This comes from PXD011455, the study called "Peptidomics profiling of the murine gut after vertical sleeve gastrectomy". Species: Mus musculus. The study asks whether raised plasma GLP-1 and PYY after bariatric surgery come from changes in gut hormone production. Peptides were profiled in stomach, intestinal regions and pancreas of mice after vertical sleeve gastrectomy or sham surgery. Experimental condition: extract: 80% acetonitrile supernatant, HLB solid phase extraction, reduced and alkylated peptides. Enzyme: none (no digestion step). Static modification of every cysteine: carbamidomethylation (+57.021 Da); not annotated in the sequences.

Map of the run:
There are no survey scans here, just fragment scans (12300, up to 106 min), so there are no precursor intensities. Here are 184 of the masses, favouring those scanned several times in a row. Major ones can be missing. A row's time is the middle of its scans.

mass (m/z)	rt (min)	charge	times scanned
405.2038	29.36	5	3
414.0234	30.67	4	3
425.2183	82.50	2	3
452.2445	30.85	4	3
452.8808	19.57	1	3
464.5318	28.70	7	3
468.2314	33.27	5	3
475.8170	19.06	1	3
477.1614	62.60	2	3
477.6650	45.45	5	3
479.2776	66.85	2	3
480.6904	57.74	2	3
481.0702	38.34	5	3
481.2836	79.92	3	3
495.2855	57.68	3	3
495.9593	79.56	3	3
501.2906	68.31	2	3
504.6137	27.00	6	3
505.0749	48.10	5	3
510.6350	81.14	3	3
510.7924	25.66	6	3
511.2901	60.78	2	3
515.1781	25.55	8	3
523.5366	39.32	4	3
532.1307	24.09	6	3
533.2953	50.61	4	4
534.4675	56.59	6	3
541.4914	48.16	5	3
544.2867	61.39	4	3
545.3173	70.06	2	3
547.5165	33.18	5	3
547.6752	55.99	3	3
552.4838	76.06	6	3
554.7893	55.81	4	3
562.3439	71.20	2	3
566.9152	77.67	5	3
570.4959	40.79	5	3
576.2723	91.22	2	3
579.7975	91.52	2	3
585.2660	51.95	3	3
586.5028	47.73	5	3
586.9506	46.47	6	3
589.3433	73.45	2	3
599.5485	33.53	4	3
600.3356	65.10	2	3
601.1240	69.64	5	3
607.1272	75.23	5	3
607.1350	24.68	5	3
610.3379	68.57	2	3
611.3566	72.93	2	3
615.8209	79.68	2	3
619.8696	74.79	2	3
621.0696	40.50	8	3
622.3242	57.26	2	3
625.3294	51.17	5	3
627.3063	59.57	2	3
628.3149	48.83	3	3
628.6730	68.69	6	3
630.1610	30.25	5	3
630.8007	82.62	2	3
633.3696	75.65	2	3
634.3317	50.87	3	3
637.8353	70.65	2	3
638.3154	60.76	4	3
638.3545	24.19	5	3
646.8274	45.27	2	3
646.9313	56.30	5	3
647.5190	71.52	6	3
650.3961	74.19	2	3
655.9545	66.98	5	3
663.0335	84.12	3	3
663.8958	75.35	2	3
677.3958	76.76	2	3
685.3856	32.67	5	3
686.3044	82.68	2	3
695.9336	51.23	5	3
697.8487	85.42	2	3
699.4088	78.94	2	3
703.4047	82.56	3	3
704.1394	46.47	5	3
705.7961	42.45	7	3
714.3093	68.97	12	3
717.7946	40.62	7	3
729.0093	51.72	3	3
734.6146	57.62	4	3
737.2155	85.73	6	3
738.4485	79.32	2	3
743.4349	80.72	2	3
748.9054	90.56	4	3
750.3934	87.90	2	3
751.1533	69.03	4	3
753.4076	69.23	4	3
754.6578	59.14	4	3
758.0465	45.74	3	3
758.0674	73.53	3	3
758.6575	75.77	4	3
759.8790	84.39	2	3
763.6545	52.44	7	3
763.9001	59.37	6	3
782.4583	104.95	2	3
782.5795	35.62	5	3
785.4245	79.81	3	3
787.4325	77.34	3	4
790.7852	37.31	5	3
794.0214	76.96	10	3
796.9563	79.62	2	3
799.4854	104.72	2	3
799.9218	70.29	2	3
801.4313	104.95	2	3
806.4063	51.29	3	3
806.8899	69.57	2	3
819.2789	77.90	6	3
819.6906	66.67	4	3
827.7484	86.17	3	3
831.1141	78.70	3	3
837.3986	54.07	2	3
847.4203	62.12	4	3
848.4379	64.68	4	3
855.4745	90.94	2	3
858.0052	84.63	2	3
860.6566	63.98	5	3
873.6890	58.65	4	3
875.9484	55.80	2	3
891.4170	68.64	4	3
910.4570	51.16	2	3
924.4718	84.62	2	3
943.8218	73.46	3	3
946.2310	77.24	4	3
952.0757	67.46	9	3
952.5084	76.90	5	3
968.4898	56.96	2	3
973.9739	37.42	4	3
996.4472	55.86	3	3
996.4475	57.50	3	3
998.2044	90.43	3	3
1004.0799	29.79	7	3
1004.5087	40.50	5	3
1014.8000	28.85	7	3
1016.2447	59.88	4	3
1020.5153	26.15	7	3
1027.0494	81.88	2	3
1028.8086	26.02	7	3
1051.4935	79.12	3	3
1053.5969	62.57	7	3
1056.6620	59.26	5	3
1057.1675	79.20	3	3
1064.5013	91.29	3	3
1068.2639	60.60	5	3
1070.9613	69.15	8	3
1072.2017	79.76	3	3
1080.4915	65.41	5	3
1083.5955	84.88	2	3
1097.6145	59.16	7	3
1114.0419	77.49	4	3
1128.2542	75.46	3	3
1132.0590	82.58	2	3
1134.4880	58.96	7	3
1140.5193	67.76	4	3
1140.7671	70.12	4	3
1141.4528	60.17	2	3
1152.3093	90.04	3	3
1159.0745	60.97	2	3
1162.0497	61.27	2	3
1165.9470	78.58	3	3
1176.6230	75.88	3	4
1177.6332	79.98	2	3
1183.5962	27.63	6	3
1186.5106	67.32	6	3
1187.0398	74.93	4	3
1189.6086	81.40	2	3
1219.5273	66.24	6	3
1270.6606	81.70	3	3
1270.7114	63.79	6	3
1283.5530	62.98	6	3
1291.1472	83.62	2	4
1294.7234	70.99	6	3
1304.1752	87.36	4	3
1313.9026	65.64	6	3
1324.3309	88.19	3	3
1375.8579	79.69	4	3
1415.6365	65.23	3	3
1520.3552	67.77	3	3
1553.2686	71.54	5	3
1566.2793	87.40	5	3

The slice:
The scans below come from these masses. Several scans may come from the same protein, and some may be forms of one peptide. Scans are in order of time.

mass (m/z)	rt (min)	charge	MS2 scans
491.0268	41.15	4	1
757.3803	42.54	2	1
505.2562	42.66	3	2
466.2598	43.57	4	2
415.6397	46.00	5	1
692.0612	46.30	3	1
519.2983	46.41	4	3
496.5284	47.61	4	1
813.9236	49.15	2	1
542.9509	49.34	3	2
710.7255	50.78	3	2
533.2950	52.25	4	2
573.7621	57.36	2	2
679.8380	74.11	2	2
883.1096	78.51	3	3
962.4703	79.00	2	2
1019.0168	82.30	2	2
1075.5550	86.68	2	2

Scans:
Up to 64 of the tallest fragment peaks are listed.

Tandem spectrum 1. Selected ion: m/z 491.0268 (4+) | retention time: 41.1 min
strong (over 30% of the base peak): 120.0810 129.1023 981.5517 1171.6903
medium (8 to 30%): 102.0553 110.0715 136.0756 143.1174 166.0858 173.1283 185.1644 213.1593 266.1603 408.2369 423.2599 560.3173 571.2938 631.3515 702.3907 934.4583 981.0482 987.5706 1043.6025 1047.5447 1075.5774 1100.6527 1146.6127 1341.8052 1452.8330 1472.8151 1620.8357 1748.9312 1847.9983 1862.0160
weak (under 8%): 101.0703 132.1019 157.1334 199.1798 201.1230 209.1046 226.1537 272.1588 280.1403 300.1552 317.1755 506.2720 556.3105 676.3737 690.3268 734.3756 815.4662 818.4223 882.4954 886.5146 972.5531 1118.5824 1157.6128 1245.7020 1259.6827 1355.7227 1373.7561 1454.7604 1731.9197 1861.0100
Candidate sequences:
  VLKKSNFEEALAAHKYL: high
Annotation: 102.0553 = Imm-E; 110.0715 = Imm-H; 120.0810 = Imm-F; 132.1019 = y1; 136.0756 = Imm-Y; 185.1644 = a2; 213.1593 = b2; 280.1403 = internal AAH; 408.2369 = y7++; 423.2599 = y3; 556.3105 = b15+++; 560.3173 = y4; 631.3515 = y5; 702.3907 = y6; 815.4662 = y7; 886.5146 = y8; 981.0482 = p++; 1075.5774 = b9; 1146.6127 = b10; 1259.6827 = b11; 1620.8357 = y14; 1731.9197 = y15-NH3; 1748.9312 = y15; 1862.0160 = y16

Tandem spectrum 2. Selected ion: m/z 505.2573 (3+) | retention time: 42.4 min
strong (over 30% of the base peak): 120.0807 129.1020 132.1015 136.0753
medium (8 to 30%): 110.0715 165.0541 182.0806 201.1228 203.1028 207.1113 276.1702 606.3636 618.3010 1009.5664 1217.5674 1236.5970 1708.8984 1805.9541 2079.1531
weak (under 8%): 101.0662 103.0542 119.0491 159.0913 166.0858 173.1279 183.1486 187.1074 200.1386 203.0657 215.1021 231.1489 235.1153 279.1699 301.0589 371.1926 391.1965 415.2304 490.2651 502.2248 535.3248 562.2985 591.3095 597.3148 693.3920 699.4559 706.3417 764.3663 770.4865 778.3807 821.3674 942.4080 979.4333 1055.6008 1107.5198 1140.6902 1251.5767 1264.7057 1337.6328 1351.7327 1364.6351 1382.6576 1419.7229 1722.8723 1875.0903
Candidate sequences:
  FKDVESDSAKQFL: high
Annotation: 120.0807 = Imm-F; 132.1015 = y1; 276.1702 = b2; 279.1699 = y2; 391.1965 = b3; 415.2304 = internal SAKQ; 490.2651 = b4; 535.3248 = y4; 606.3636 = y5; 618.3010 = b11++; 693.3920 = y6; 706.3417 = b6; 821.3674 = b7; 979.4333 = b9; 1107.5198 = b10; 1217.5674 = b11-H2O; 1364.6351 = b12-H2O; 1382.6576 = b12

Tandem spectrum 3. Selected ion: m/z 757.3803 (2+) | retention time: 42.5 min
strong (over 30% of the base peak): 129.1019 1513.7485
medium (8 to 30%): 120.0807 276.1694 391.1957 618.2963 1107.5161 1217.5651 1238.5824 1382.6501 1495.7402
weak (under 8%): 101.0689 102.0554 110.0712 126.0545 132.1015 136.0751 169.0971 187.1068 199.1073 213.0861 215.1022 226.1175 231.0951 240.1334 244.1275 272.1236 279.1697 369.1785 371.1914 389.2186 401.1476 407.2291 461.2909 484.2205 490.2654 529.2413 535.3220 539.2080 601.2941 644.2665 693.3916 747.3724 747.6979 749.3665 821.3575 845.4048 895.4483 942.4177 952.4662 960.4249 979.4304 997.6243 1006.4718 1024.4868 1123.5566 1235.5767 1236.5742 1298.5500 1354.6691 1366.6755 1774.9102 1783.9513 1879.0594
The same neutral mass as scan 2, at another charge and at about the same time. The peaks in common include that scan's b9, b10, b11++, b12, y1, y2, y4 and y6.
Candidate sequences:
  FKDVESDSAKQFL: high
Annotation: 101.0689 = Imm-Q; 102.0554 = Imm-E; 120.0807 = Imm-F; 132.1015 = y1; 276.1694 = b2; 279.1697 = y2; 389.2186 = y3-H2O; 391.1957 = b3; 407.2291 = y3; 490.2654 = b4; 535.3220 = y4; 601.2941 = b5-H2O; 618.2963 = b11++; 693.3916 = y6; 821.3575 = b7; 895.4483 = y8; 979.4304 = b9; 1006.4718 = y9-H2O; 1024.4868 = y9; 1107.5161 = b10; 1123.5566 = y10; 1217.5651 = b11-H2O; 1235.5767 = b11; 1236.5742 = b11 M+1; 1238.5824 = y11; 1366.6755 = y12; 1382.6501 = b12; 1513.7485 = p

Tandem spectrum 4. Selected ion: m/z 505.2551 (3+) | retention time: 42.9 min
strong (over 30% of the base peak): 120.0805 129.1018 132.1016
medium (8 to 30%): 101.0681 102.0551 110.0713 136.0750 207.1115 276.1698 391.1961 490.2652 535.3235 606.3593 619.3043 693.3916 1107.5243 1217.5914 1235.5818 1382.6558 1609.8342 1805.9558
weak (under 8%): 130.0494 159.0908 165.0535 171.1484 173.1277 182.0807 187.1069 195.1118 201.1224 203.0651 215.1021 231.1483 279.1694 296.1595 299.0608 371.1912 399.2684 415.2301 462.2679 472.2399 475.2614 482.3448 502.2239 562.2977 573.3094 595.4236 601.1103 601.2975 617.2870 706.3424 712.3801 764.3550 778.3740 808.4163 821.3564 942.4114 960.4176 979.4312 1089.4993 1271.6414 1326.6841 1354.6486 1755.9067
The same neutral mass as scan 3, in a different charge state and at about the same time. Shared peaks include scan 3's b9, b10, b11, b12, y1, y2, y4 and y6.
Candidate sequences:
  FKDVESDSAKQFL: high
Annotation: 102.0551 = Imm-E; 120.0805 = Imm-F; 132.1016 = y1; 187.1069 = internal DV-CO; 203.0651 = internal SD; 215.1021 = internal DV; 276.1698 = b2; 279.1694 = y2; 391.1961 = b3; 415.2301 = internal SAKQ; 462.2679 = a4; 472.2399 = internal KDVE; 475.2614 = internal AKQF; 490.2652 = b4; 535.3235 = y4; 601.2975 = b5-H2O; 606.3593 = y5; 619.3043 = b5; 693.3916 = y6; 706.3424 = b6; 808.4163 = y7; 821.3564 = b7; 979.4312 = b9; 1107.5243 = b10; 1235.5818 = b11; 1382.6558 = b12

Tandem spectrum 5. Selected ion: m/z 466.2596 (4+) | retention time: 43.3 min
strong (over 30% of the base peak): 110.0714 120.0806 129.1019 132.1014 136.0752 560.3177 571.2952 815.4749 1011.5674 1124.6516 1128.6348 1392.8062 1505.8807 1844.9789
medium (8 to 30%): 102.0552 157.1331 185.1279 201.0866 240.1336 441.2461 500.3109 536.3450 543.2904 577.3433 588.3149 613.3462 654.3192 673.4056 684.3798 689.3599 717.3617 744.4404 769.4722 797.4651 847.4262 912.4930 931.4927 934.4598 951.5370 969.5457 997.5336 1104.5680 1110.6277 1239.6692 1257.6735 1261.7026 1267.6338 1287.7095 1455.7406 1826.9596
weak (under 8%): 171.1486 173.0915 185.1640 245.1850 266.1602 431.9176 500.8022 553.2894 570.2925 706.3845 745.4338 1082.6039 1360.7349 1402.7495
Candidate sequences:
  KKSNFEEALAAHKYLL: high
Annotation: 102.0552 = Imm-E; 110.0714 = Imm-H; 120.0806 = Imm-F; 129.1019 = b2++; 132.1014 = y1; 136.0752 = Imm-Y; 157.1331 = internal AL-CO; 173.0915 = internal EA-CO; 185.1279 = internal AL; 201.0866 = internal EA; 245.1850 = y2; 266.1602 = internal HK; 441.2461 = b4-NH3; 536.3450 = y4; 588.3149 = b5-NH3; 673.4056 = y5; 717.3617 = b6-NH3; 744.4404 = y6; 815.4749 = y7; 934.4598 = b8; 1110.6277 = y10-H2O; 1128.6348 = y10; 1239.6692 = y11-H2O; 1257.6735 = y11

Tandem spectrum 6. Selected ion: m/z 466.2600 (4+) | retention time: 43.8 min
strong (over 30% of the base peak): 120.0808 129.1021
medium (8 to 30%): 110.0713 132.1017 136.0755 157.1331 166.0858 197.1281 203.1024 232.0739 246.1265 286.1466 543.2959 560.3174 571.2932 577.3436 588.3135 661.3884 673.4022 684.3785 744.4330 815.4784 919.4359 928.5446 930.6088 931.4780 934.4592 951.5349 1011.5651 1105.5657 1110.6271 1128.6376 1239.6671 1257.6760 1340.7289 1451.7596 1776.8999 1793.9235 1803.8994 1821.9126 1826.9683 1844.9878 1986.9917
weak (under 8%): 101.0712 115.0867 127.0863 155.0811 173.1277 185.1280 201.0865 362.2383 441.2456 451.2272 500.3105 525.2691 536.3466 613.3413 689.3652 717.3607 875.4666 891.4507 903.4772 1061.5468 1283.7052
Same precursor as scan 5. Shared peaks include that scan's b8, y1, y4, y5, y6, y7, y10 and y11.
Candidate sequences:
  KKSNFEEALAAHKYLL: high
Annotation: 110.0713 = Imm-H; 120.0808 = Imm-F; 129.1021 = b2++; 132.1017 = y1; 136.0755 = Imm-Y; 157.1331 = internal AL-CO; 185.1280 = internal AL; 201.0865 = internal EA; 441.2456 = b4-NH3; 500.3105 = y9++; 536.3466 = y4; 588.3135 = b5-NH3; 673.4022 = y5; 717.3607 = b6-NH3; 744.4330 = y6; 815.4784 = y7; 928.5446 = y8; 934.4592 = b8; 1110.6271 = y10-H2O; 1128.6376 = y10; 1239.6671 = y11-H2O; 1257.6760 = y11

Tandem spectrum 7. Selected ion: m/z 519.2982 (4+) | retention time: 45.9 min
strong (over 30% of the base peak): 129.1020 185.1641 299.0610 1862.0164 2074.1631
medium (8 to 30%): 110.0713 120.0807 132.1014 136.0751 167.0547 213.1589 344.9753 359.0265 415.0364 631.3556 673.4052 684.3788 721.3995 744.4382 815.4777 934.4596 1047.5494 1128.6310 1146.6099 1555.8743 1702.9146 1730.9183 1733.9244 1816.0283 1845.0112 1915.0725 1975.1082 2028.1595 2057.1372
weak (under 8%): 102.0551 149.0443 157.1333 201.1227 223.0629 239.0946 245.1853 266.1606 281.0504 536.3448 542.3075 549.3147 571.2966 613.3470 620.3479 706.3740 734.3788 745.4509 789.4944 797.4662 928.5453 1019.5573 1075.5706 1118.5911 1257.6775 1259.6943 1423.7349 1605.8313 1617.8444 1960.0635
Relative to scan 1, the neutral mass is about 113.09 Da heavier. Recurring here: that scan's b2, b9, b10, b11 and y1. Shifted by that mass: scan 1's y3 to 536.3448 (y4 here), y4 to 673.4052 (y5 here), y5 to 744.4382 (y6 here), y6 to 815.4777 (y7 here), y7 to 928.5453 (y8 here).
Candidate sequences:
  VLKKSNFEEALAAHKYLL: high
Annotation: 102.0551 = Imm-E; 110.0713 = Imm-H; 120.0807 = Imm-F; 132.1014 = y1; 136.0751 = Imm-Y; 185.1641 = a2; 213.1589 = b2; 245.1853 = y2; 536.3448 = y4; 542.3075 = internal HKYL; 620.3479 = y11-H2O++; 673.4052 = y5; 744.4382 = y6; 815.4777 = y7; 928.5453 = y8; 1075.5706 = b9; 1128.6310 = y10; 1146.6099 = b10; 1257.6775 = y11; 1259.6943 = b11; 1605.8313 = y14; 1733.9244 = y15; 1845.0112 = y16-NH3; 1862.0164 = y16; 1975.1082 = y17; 2074.1631 = p

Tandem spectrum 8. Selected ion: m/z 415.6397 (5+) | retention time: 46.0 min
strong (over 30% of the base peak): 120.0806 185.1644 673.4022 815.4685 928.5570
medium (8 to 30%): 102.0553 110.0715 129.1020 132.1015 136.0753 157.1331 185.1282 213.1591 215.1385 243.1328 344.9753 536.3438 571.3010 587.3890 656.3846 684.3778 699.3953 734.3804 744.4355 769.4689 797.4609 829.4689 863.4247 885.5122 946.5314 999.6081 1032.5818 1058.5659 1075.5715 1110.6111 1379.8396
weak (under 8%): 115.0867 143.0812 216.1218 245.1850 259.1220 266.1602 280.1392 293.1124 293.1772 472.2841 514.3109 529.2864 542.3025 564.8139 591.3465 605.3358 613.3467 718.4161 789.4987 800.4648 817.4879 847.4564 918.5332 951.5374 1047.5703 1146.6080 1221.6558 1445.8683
The same neutral mass as scan 7, in a different charge state and at about the same time. Shared peaks include scan 7's b10, y1, y2, y4, y5, y6, y7 and y8.
Candidate sequences:
  VLKKSNFEEALAAHKYLL: high
Annotation: 102.0553 = Imm-E; 110.0715 = Imm-H; 115.0867 = internal AA-CO; 120.0806 = Imm-F; 132.1015 = y1; 136.0753 = Imm-Y; 143.0812 = internal AA; 157.1331 = internal AL-CO; 185.1282 = internal AL; 185.1644 = a2; 213.1591 = b2; 245.1850 = y2; 266.1602 = internal HK; 280.1392 = internal AAH; 529.2864 = b9-H2O++; 536.3438 = y4; 542.3025 = internal HKYL; 673.4022 = y5; 744.4355 = y6; 789.4987 = a7; 800.4648 = b7-NH3; 815.4685 = y7; 817.4879 = b7; 918.5332 = a8; 928.5570 = y8; 946.5314 = b8; 1075.5715 = b9; 1146.6080 = b10

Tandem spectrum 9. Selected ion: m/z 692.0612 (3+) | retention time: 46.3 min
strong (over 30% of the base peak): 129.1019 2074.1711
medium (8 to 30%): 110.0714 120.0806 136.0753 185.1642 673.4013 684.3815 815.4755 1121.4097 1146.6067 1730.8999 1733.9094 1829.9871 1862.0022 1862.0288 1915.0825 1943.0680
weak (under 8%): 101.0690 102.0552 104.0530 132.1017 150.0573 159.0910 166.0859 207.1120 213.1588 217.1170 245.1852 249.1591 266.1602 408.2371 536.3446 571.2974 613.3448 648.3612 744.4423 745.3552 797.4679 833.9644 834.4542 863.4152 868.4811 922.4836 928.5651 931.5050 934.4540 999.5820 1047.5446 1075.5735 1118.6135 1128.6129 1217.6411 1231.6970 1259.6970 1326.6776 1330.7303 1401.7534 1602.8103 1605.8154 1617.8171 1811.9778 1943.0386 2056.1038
Same neutral mass as scan 8, at another charge and at about the same time. Recurring here: that scan's b10, y1, y2, y4, y5, y6, y7 and y8.
Candidate sequences:
  VLKKSNFEEALAAHKYLL: high
Annotation: 102.0552 = Imm-E; 110.0714 = Imm-H; 120.0806 = Imm-F; 132.1017 = y1; 136.0753 = Imm-Y; 185.1642 = a2; 213.1588 = b2; 245.1852 = y2; 266.1602 = internal HK; 408.2371 = y7++; 536.3446 = y4; 673.4013 = y5; 744.4423 = y6; 815.4755 = y7; 833.9644 = b15++; 928.5651 = y8; 931.5050 = y16++; 999.5820 = y9; 1075.5735 = b9; 1118.6135 = a10; 1128.6129 = b10-H2O; 1146.6067 = b10; 1231.6970 = a11; 1259.6970 = b11; 1330.7303 = b12; 1401.7534 = b13; 1605.8154 = y14; 1733.9094 = y15; 1811.9778 = b16-H2O; 1829.9871 = b16; 1862.0288 = y16; 1915.0825 = a17; 1943.0680 = b17; 2074.1711 = p

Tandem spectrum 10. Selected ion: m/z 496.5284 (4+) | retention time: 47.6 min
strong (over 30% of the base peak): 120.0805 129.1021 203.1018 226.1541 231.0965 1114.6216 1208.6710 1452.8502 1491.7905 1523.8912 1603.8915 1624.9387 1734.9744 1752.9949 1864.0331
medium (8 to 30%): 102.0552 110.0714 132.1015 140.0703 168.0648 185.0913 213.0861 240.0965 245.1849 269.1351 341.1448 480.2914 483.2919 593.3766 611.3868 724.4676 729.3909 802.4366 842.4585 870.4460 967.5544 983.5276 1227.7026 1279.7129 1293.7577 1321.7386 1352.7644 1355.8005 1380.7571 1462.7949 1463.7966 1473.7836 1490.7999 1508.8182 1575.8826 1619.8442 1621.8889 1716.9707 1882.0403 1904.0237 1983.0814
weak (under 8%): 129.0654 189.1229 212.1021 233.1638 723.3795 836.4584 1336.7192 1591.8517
Candidate sequences:
  TEQTAPKIFGGEIKTHIL: high
Annotation: 102.0552 = Imm-E; 110.0714 = Imm-H; 120.0805 = Imm-F; 132.1015 = y1; 203.1018 = a2; 213.0861 = b2-H2O; 226.1541 = internal PK; 231.0965 = b2; 245.1849 = y2; 341.1448 = b3-H2O; 480.2914 = internal IKTH; 483.2919 = y4; 593.3766 = y5-H2O; 611.3868 = y5; 724.4676 = y6; 967.5544 = y9; 1114.6216 = y10; 1227.7026 = y11; 1355.8005 = y12; 1452.8502 = y13; 1523.8912 = y14; 1624.9387 = y15; 1734.9744 = y16-H2O; 1752.9949 = y16; 1864.0331 = y17-H2O; 1882.0403 = y17; 1983.0814 = p

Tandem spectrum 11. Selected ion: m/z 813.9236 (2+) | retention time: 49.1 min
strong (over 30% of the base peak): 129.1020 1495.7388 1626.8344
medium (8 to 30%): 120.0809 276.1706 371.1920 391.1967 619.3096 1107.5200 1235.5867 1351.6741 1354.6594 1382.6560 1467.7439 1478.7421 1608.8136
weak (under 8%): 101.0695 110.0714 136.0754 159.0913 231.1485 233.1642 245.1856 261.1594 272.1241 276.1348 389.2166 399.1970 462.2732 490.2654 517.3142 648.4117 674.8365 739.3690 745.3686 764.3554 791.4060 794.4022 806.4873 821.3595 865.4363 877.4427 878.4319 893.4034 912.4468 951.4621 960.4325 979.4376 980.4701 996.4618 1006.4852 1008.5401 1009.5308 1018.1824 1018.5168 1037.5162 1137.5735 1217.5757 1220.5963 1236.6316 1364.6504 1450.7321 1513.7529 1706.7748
Against scan 2, the neutral mass is about 113.08 Da heavier. The peaks in common include that scan's b2, b3, b4, b7, b9, b10 and b12. Moved by the same mass: that scan's y1 to 245.1856 (y2 here), y4 to 648.4117 (y5 here), y6 to 806.4873 (y7 here).
Candidate sequences:
  FKDVESDSAKQFLL: high
Annotation: 101.0695 = Imm-Q; 120.0809 = Imm-F; 233.1642 = internal FL-CO; 245.1856 = y2; 261.1594 = internal FL; 276.1348 = internal QF; 276.1706 = b2; 389.2166 = internal QFL; 391.1967 = b3; 462.2732 = a4; 490.2654 = b4; 517.3142 = internal KQFL; 619.3096 = b5; 648.4117 = y5; 739.3690 = b13-H2O++; 806.4873 = y7; 821.3595 = b7; 979.4376 = b9; 1008.5401 = y9; 1107.5200 = b10; 1137.5735 = y10; 1217.5757 = b11-H2O; 1235.5867 = b11; 1236.6316 = y11; 1351.6741 = y12; 1354.6594 = a12; 1364.6504 = b12-H2O; 1382.6560 = b12; 1467.7439 = a13; 1495.7388 = b13; 1626.8344 = p

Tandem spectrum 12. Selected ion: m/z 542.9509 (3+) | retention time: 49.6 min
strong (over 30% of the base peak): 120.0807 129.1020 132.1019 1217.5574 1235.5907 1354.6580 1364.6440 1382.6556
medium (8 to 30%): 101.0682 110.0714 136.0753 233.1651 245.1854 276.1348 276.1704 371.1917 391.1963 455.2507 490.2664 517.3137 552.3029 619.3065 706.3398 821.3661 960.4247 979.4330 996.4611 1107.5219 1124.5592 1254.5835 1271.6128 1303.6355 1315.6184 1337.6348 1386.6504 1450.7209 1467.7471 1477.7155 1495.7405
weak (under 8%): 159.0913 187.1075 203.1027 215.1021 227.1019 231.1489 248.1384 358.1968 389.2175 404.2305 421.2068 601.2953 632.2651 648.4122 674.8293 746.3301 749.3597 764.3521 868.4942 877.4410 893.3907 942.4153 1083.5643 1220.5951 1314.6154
The same neutral mass as scan 11, at another charge and at about the same time. Recurring here: scan 11's b7, b9, b10, b11, b12, b13, y2 and y5.
Candidate sequences:
  FKDVESDSAKQFLL: high
Annotation: 120.0807 = Imm-F; 132.1019 = y1; 187.1075 = internal DV-CO; 215.1021 = internal DV; 245.1854 = y2; 248.1384 = internal QF-CO; 276.1348 = internal QF; 276.1704 = b2; 389.2175 = internal QFL; 391.1963 = b3; 404.2305 = internal KQF; 490.2664 = b4; 517.3137 = internal KQFL; 601.2953 = b5-H2O; 619.3065 = b5; 648.4122 = y5; 706.3398 = b6; 821.3661 = b7; 979.4330 = b9; 1107.5219 = b10; 1235.5907 = b11; 1354.6580 = a12; 1364.6440 = b12-H2O; 1382.6556 = b12; 1467.7471 = a13; 1477.7155 = b13-H2O; 1495.7405 = b13

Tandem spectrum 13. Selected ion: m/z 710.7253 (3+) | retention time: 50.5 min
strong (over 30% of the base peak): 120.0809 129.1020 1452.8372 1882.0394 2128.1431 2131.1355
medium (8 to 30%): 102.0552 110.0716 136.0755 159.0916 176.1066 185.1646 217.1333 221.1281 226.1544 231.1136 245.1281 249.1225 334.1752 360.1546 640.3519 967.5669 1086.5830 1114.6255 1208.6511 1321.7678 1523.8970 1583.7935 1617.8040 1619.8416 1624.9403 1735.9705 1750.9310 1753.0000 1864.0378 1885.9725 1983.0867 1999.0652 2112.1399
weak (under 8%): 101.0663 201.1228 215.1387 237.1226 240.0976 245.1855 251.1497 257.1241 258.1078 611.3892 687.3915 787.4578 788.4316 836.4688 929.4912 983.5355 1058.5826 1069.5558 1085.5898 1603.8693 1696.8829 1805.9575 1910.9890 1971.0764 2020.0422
Compared with scan 10, this peptide measures about 147.07 Da heavier. Recurring here: scan 10's y2, y5, y10, y14, y15, y16 and y17.
Candidate sequences:
  FTEQTAPKIFGGEIKTHIL: high
Annotation: 102.0552 = Imm-E; 110.0716 = Imm-H; 120.0809 = Imm-F; 221.1281 = a2; 226.1544 = internal PK; 231.1136 = b2-H2O; 240.0976 = internal EQ-H2O; 245.1855 = y2; 249.1225 = b2; 251.1497 = internal HI; 258.1078 = internal EQ; 360.1546 = b3-H2O; 611.3892 = y5; 983.5355 = y18-NH3++; 1114.6255 = y10; 1523.8970 = y14; 1624.9403 = y15; 1735.9705 = y16-NH3; 1753.0000 = y16; 1864.0378 = y17-H2O; 1882.0394 = y17; 1885.9725 = b17; 1971.0764 = a18; 1983.0867 = y18; 1999.0652 = b18

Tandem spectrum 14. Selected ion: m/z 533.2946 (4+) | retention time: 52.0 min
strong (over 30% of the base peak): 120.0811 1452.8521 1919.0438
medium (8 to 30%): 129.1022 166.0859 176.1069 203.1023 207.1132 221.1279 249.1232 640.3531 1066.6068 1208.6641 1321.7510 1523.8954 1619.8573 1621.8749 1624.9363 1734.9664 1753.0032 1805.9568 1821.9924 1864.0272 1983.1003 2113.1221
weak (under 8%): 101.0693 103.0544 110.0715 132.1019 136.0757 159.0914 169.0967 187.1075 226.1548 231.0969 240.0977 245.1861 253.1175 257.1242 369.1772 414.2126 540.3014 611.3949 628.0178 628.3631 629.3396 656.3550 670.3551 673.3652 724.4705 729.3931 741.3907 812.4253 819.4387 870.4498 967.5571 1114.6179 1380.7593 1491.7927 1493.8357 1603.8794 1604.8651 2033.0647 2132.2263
The same neutral mass as scan 13, at another charge, but 2 min later. Recurring here: scan 13's b2, y2, y5, y10, y14, y15, y16 and y18.
Candidate sequences:
  FTEQTAPKIFGGEIKTHIL: high
Annotation: 101.0693 = Imm-Q; 110.0715 = Imm-H; 120.0811 = Imm-F; 132.1019 = y1; 169.0967 = internal AP; 203.1023 = internal TE-CO; 221.1279 = a2; 226.1548 = internal PK; 231.0969 = internal TE; 245.1861 = y2; 249.1232 = b2; 611.3949 = y5; 628.0178 = y17+++; 629.3396 = b17+++; 724.4705 = y6; 967.5571 = y9; 1114.6179 = y10; 1452.8521 = y13; 1523.8954 = y14; 1624.9363 = y15; 1753.0032 = y16; 1864.0272 = y17-H2O; 1983.1003 = y18

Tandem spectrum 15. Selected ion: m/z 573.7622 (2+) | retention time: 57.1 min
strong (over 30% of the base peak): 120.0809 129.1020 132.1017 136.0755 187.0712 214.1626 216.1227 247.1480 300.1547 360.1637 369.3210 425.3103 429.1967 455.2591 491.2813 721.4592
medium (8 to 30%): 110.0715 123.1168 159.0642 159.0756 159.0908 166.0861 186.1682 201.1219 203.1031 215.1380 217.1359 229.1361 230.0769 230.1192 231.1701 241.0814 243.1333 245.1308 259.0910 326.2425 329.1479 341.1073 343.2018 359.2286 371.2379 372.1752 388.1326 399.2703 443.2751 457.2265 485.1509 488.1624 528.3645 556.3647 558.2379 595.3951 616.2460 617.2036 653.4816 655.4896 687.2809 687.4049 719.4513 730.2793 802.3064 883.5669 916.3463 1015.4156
Candidate sequences:
  DALEEEDNVL: high
Annotation: 132.1017 = y1; 159.0756 = a2; 187.0712 = b2; 231.1701 = y2; 300.1547 = b3; 372.1752 = internal LEE; 388.1326 = internal EEE; 429.1967 = b4; 488.1624 = internal EEDN; 558.2379 = b5; 687.2809 = b6; 802.3064 = b7; 916.3463 = b8; 1015.4156 = b9

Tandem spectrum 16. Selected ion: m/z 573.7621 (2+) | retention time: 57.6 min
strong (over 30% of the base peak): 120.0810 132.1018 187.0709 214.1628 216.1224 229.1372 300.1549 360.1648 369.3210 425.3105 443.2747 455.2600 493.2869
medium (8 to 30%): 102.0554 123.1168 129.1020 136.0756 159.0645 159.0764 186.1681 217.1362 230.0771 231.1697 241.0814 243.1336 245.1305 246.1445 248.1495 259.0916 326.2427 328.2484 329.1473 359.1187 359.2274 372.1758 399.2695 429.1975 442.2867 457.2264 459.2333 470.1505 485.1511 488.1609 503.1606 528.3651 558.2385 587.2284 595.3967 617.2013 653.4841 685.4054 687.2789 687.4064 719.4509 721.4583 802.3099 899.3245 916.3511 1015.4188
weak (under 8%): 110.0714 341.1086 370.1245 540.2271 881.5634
Same precursor as scan 15. Shared peaks include scan 15's b4, b5, b6, b7, b8, b9, y1 and y2.
Candidate sequences:
  DALEEEDNVL: high
Annotation: 102.0554 = Imm-E; 132.1018 = y1; 159.0764 = a2; 187.0709 = b2; 231.1697 = y2; 300.1549 = b3; 329.1473 = internal DNV; 341.1086 = internal EDN-H2O; 359.1187 = internal EDN; 372.1758 = internal LEE; 429.1975 = b4; 488.1609 = internal EEDN; 503.1606 = internal EEED; 540.2271 = b5-H2O; 558.2385 = b5; 687.2789 = b6; 802.3099 = b7; 899.3245 = b8-NH3; 916.3511 = b8; 1015.4188 = b9

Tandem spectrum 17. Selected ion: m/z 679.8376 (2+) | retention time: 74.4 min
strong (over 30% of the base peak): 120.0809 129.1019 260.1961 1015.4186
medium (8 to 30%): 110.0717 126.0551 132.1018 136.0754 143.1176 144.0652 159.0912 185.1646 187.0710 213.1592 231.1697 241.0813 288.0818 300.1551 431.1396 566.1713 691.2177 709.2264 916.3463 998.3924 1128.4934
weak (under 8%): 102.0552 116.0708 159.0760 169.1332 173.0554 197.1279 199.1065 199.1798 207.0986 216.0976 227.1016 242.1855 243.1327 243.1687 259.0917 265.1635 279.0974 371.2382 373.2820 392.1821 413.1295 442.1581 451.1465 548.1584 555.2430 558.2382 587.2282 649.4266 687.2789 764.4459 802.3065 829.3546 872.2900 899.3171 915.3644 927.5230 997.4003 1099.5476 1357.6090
Against scan 15, this peptide measures about 212.15 Da heavier. Recurring here: scan 15's b3, b5, b6, b7, b8, b9, y1 and y2.
Candidate sequences:
  DALEEEDNVLVL: high
Annotation: 102.0552 = Imm-E; 132.1018 = y1; 159.0760 = a2; 187.0710 = b2; 213.1592 = y2-H2O; 231.1697 = y2; 300.1551 = b3; 558.2382 = b5; 687.2789 = b6; 802.3065 = b7; 899.3171 = b8-NH3; 916.3463 = b8; 997.4003 = b9-H2O; 998.3924 = b9-NH3; 1015.4186 = b9; 1128.4934 = b10

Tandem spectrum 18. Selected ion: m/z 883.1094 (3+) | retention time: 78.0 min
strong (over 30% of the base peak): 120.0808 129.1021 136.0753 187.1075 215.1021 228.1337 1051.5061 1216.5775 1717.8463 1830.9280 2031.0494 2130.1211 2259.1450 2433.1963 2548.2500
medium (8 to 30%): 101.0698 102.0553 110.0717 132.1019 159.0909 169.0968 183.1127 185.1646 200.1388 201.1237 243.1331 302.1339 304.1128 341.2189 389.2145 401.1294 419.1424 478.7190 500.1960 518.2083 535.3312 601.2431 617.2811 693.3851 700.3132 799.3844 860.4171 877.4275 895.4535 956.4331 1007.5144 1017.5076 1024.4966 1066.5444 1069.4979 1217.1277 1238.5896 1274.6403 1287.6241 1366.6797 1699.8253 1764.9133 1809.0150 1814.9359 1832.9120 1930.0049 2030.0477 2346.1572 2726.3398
Relative to scan 2, the neutral mass is about 1133.56 Da heavier. Shared peaks include scan 2's y1, y4 and y6.
Candidate sequences:
  VDSSEVTVIGFFKDVESDSAKQFL: high
Annotation: 101.0698 = Imm-Q; 102.0553 = Imm-E; 120.0808 = Imm-F; 132.1019 = y1; 183.1127 = internal VT-H2O; 187.1075 = a2; 200.1388 = internal AK; 201.1237 = internal VT; 215.1021 = b2; 302.1339 = b3; 304.1128 = internal SSE; 419.1424 = internal DSSE; 500.1960 = b5-H2O; 518.2083 = b5; 535.3312 = y4; 617.2811 = b6; 693.3851 = y6; 700.3132 = b7-H2O; 799.3844 = b8-H2O; 877.4275 = p-NH3+++; 895.4535 = y8; 1007.5144 = y18-NH3++; 1024.4966 = y9; 1217.1277 = y22++; 1238.5896 = y11; 1274.6403 = y23++; 1366.6797 = y12; 1699.8253 = y15-H2O; 1717.8463 = y15; 1830.9280 = y16; 1930.0049 = y17; 2031.0494 = y18; 2130.1211 = y19; 2259.1450 = y20; 2346.1572 = y21; 2433.1963 = y22; 2548.2500 = y23

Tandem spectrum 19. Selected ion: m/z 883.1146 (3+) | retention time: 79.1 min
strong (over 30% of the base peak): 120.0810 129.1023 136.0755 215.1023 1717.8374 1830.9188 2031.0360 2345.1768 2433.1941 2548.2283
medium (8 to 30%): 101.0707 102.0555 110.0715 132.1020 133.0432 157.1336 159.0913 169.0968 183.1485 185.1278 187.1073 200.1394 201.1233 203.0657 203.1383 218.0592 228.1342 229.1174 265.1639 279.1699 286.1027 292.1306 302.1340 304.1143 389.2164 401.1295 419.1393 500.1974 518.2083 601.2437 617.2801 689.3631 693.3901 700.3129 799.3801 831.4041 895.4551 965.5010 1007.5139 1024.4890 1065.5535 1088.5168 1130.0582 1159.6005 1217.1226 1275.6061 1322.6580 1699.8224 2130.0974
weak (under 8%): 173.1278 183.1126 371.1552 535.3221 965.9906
Same precursor as scan 18. Recurring here: that scan's y9, y15, y16, y18, y19, y22, y22++ and y23.
Candidate sequences:
  VDSSEVTVIGFFKDVESDSAKQFL: fairly high
Annotation: 101.0707 = Imm-Q; 102.0555 = Imm-E; 120.0810 = Imm-F; 132.1020 = y1; 173.1278 = internal VT-CO; 183.1126 = internal VT-H2O; 187.1073 = a2; 200.1394 = internal AK; 201.1233 = internal VT; 203.0657 = internal DS; 215.1023 = b2; 229.1174 = internal EV; 279.1699 = y2; 286.1027 = internal SSE-H2O; 302.1340 = b3; 304.1143 = internal SSE; 371.1552 = b4-H2O; 389.2164 = y3-H2O; 419.1393 = internal DSSE; 500.1974 = b5-H2O; 518.2083 = b5; 535.3221 = y4; 617.2801 = b6; 693.3901 = y6; 700.3129 = b7-H2O; 799.3801 = b8-H2O; 895.4551 = y8; 965.5010 = y17++; 1007.5139 = y18-NH3++; 1024.4890 = y9; 1065.5535 = y19++; 1217.1226 = y22++; 1699.8224 = y15-H2O; 1717.8374 = y15; 1830.9188 = y16; 2031.0360 = y18; 2130.0974 = y19; 2433.1941 = y22; 2548.2283 = y23

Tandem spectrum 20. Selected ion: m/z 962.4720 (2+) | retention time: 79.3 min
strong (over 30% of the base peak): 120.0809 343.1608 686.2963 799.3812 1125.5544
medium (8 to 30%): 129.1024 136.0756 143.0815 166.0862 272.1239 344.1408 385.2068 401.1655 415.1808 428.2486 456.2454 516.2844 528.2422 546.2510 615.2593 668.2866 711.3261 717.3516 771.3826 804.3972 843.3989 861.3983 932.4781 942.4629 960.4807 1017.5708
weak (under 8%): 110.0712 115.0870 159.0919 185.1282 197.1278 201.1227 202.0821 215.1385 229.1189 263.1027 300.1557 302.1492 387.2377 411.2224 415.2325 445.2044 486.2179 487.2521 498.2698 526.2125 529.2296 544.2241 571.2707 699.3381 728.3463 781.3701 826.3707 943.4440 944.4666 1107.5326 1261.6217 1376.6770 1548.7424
Candidate sequences:
  AAEAIDDIPFGITSNSGVF: high
Annotation: 115.0870 = a2; 120.0809 = Imm-F; 143.0815 = b2; 166.0862 = y1; 185.1282 = internal AI; 197.1278 = internal IT-H2O; 201.1227 = internal ID-CO; 202.0821 = internal SN; 215.1385 = internal IT; 229.1189 = internal ID; 272.1239 = b3; 300.1557 = internal AID; 302.1492 = internal PFG; 343.1608 = b4; 385.2068 = internal AEAI; 415.1808 = internal AIDD; 415.2325 = internal IPFG; 428.2486 = a5; 456.2454 = b5; 516.2844 = internal PFGIT; 571.2707 = b6; 668.2866 = b7-H2O; 686.2963 = b7; 711.3261 = y7; 771.3826 = a8; 781.3701 = b8-H2O; 799.3812 = b8; 1125.5544 = y11

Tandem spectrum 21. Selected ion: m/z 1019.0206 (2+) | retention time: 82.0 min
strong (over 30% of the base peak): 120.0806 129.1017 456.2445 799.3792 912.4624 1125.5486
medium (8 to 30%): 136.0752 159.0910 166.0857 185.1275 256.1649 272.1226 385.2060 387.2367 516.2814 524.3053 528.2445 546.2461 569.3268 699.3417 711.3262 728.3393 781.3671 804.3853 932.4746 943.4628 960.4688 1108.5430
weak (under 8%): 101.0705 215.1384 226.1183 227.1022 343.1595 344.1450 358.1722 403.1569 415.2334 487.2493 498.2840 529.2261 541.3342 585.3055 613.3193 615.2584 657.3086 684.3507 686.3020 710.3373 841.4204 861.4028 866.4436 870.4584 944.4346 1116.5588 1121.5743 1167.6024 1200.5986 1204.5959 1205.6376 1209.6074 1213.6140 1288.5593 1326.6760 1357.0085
Against scan 20, this peptide measures about 113.10 Da heavier. Shared peaks include scan 20's y1, y7 and y11. Moved by the same mass: scan 20's b7 to 799.3792 (b8 here), b8 to 912.4624 (b9 here).
Candidate sequences:
  LAAEAIDDIPFGITSNSGVF: fairly high
Annotation: 120.0806 = Imm-F; 166.0857 = y1; 185.1275 = b2; 215.1384 = internal IT; 256.1649 = b3; 272.1226 = internal AAE; 343.1595 = internal AAEA; 344.1450 = internal IDD; 358.1722 = internal NSGV; 385.2060 = b4; 415.2334 = internal IPFG; 456.2445 = b5; 516.2814 = internal PFGIT; 541.3342 = a6; 569.3268 = b6; 684.3507 = b7; 711.3262 = y7; 781.3671 = b8-H2O; 799.3792 = b8; 912.4624 = b9; 1125.5486 = y11; 1213.6140 = b12; 1326.6760 = b13

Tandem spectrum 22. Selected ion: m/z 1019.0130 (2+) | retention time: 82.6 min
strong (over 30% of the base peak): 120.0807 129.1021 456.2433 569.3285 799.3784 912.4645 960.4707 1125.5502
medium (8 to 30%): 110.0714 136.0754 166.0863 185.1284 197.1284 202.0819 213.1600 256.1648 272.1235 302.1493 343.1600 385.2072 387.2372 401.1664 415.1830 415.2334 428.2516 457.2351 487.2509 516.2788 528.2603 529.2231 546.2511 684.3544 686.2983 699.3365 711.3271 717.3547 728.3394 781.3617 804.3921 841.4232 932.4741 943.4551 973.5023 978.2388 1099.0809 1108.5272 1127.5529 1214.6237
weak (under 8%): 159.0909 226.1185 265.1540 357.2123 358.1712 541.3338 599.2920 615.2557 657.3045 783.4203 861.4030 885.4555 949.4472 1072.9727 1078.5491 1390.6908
The same precursor as scan 21. The peaks in common include that scan's b5, b6, b7, b8, b9, y1, y7 and y11.
Candidate sequences:
  LAAEAIDDIPFGITSNSGVF: high
Annotation: 120.0807 = Imm-F; 166.0863 = y1; 185.1284 = b2; 202.0819 = internal SN; 256.1648 = b3; 265.1540 = y2; 272.1235 = internal AAE; 302.1493 = internal PFG; 343.1600 = internal AAEA; 357.2123 = a4; 358.1712 = internal NSGV; 385.2072 = b4; 415.1830 = internal AIDD; 415.2334 = internal IPFG; 428.2516 = a5; 456.2433 = b5; 516.2788 = internal PFGIT; 541.3338 = a6; 569.3285 = b6; 684.3544 = b7; 711.3271 = y7; 799.3784 = b8; 912.4645 = b9; 1108.5272 = y11-NH3; 1125.5502 = y11

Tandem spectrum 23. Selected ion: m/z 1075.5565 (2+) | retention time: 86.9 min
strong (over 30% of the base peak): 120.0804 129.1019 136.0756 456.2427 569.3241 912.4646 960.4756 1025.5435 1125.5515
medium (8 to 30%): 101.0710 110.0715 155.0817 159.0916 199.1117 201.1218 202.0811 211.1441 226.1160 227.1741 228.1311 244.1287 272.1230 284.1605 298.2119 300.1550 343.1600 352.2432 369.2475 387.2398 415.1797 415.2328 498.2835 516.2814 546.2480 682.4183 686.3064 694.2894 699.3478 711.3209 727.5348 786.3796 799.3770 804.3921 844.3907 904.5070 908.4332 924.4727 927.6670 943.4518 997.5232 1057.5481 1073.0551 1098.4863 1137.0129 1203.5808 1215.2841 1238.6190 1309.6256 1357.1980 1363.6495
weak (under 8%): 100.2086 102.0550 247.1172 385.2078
Relative to scan 21, the neutral mass is about 113.07 Da heavier. Recurring here: scan 21's y7 and y11. Moved by the same mass: that scan's b4 to 498.2835 (b5 here), b5 to 569.3241 (b6 here), b8 to 912.4646 (b9 here), b9 to 1025.5435 (b10 here).
Candidate sequences:
  LLAAEAIDDIPFGITSNSGVF: fairly high
Annotation: 102.0550 = Imm-E; 120.0804 = Imm-F; 226.1160 = internal SGV-H2O; 227.1741 = b2; 244.1287 = internal SGV; 272.1230 = internal AAE; 298.2119 = b3; 300.1550 = internal AID; 343.1600 = internal AAEA; 369.2475 = b4; 385.2078 = internal LAAE; 415.1797 = internal AIDD; 415.2328 = internal IPFG; 498.2835 = b5; 516.2814 = internal PFGIT; 569.3241 = b6; 682.4183 = b7; 694.2894 = y7-NH3; 711.3209 = y7; 912.4646 = b9; 1025.5435 = b10; 1125.5515 = y11; 1238.6190 = y12

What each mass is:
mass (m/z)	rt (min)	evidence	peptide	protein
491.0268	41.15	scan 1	VLKKSNFEEALAAHKYL	P4hb
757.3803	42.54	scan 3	FKDVESDSAKQFL	P4hb
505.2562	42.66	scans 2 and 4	FKDVESDSAKQFL	P4hb
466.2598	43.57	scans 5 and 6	KKSNFEEALAAHKYLL	P4hb
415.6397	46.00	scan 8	VLKKSNFEEALAAHKYLL	P4hb
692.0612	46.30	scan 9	VLKKSNFEEALAAHKYLL	P4hb
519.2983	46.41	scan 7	VLKKSNFEEALAAHKYLL	P4hb
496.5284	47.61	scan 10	TEQTAPKIFGGEIKTHIL	P4hb
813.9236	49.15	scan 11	FKDVESDSAKQFLL	P4hb
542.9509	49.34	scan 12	FKDVESDSAKQFLL	P4hb
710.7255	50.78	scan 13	FTEQTAPKIFGGEIKTHIL	P4hb
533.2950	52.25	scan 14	FTEQTAPKIFGGEIKTHIL	P4hb
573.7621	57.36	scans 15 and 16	DALEEEDNVL	P4hb
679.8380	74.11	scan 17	DALEEEDNVLVL	P4hb
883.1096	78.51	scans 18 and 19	VDSSEVTVIGFFKDVESDSAKQFL	P4hb
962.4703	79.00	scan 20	AAEAIDDIPFGITSNSGVF	P4hb
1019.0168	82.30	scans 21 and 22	LAAEAIDDIPFGITSNSGVF	P4hb
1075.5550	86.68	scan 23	LLAAEAIDDIPFGITSNSGVF	P4hb

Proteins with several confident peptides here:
- Scans 1, 2, 3, 4, 5, 6, 7, 8, 9, 10, 11, 12, 13, 14, 15, 16, 17, 18, 19, 20, 21, 22 and 23: 13 peptides of Protein disulfide-isomerase (P4hb, P09103). These scans cover residues 20-47, 152-195 and 242-260 of its 509 residues.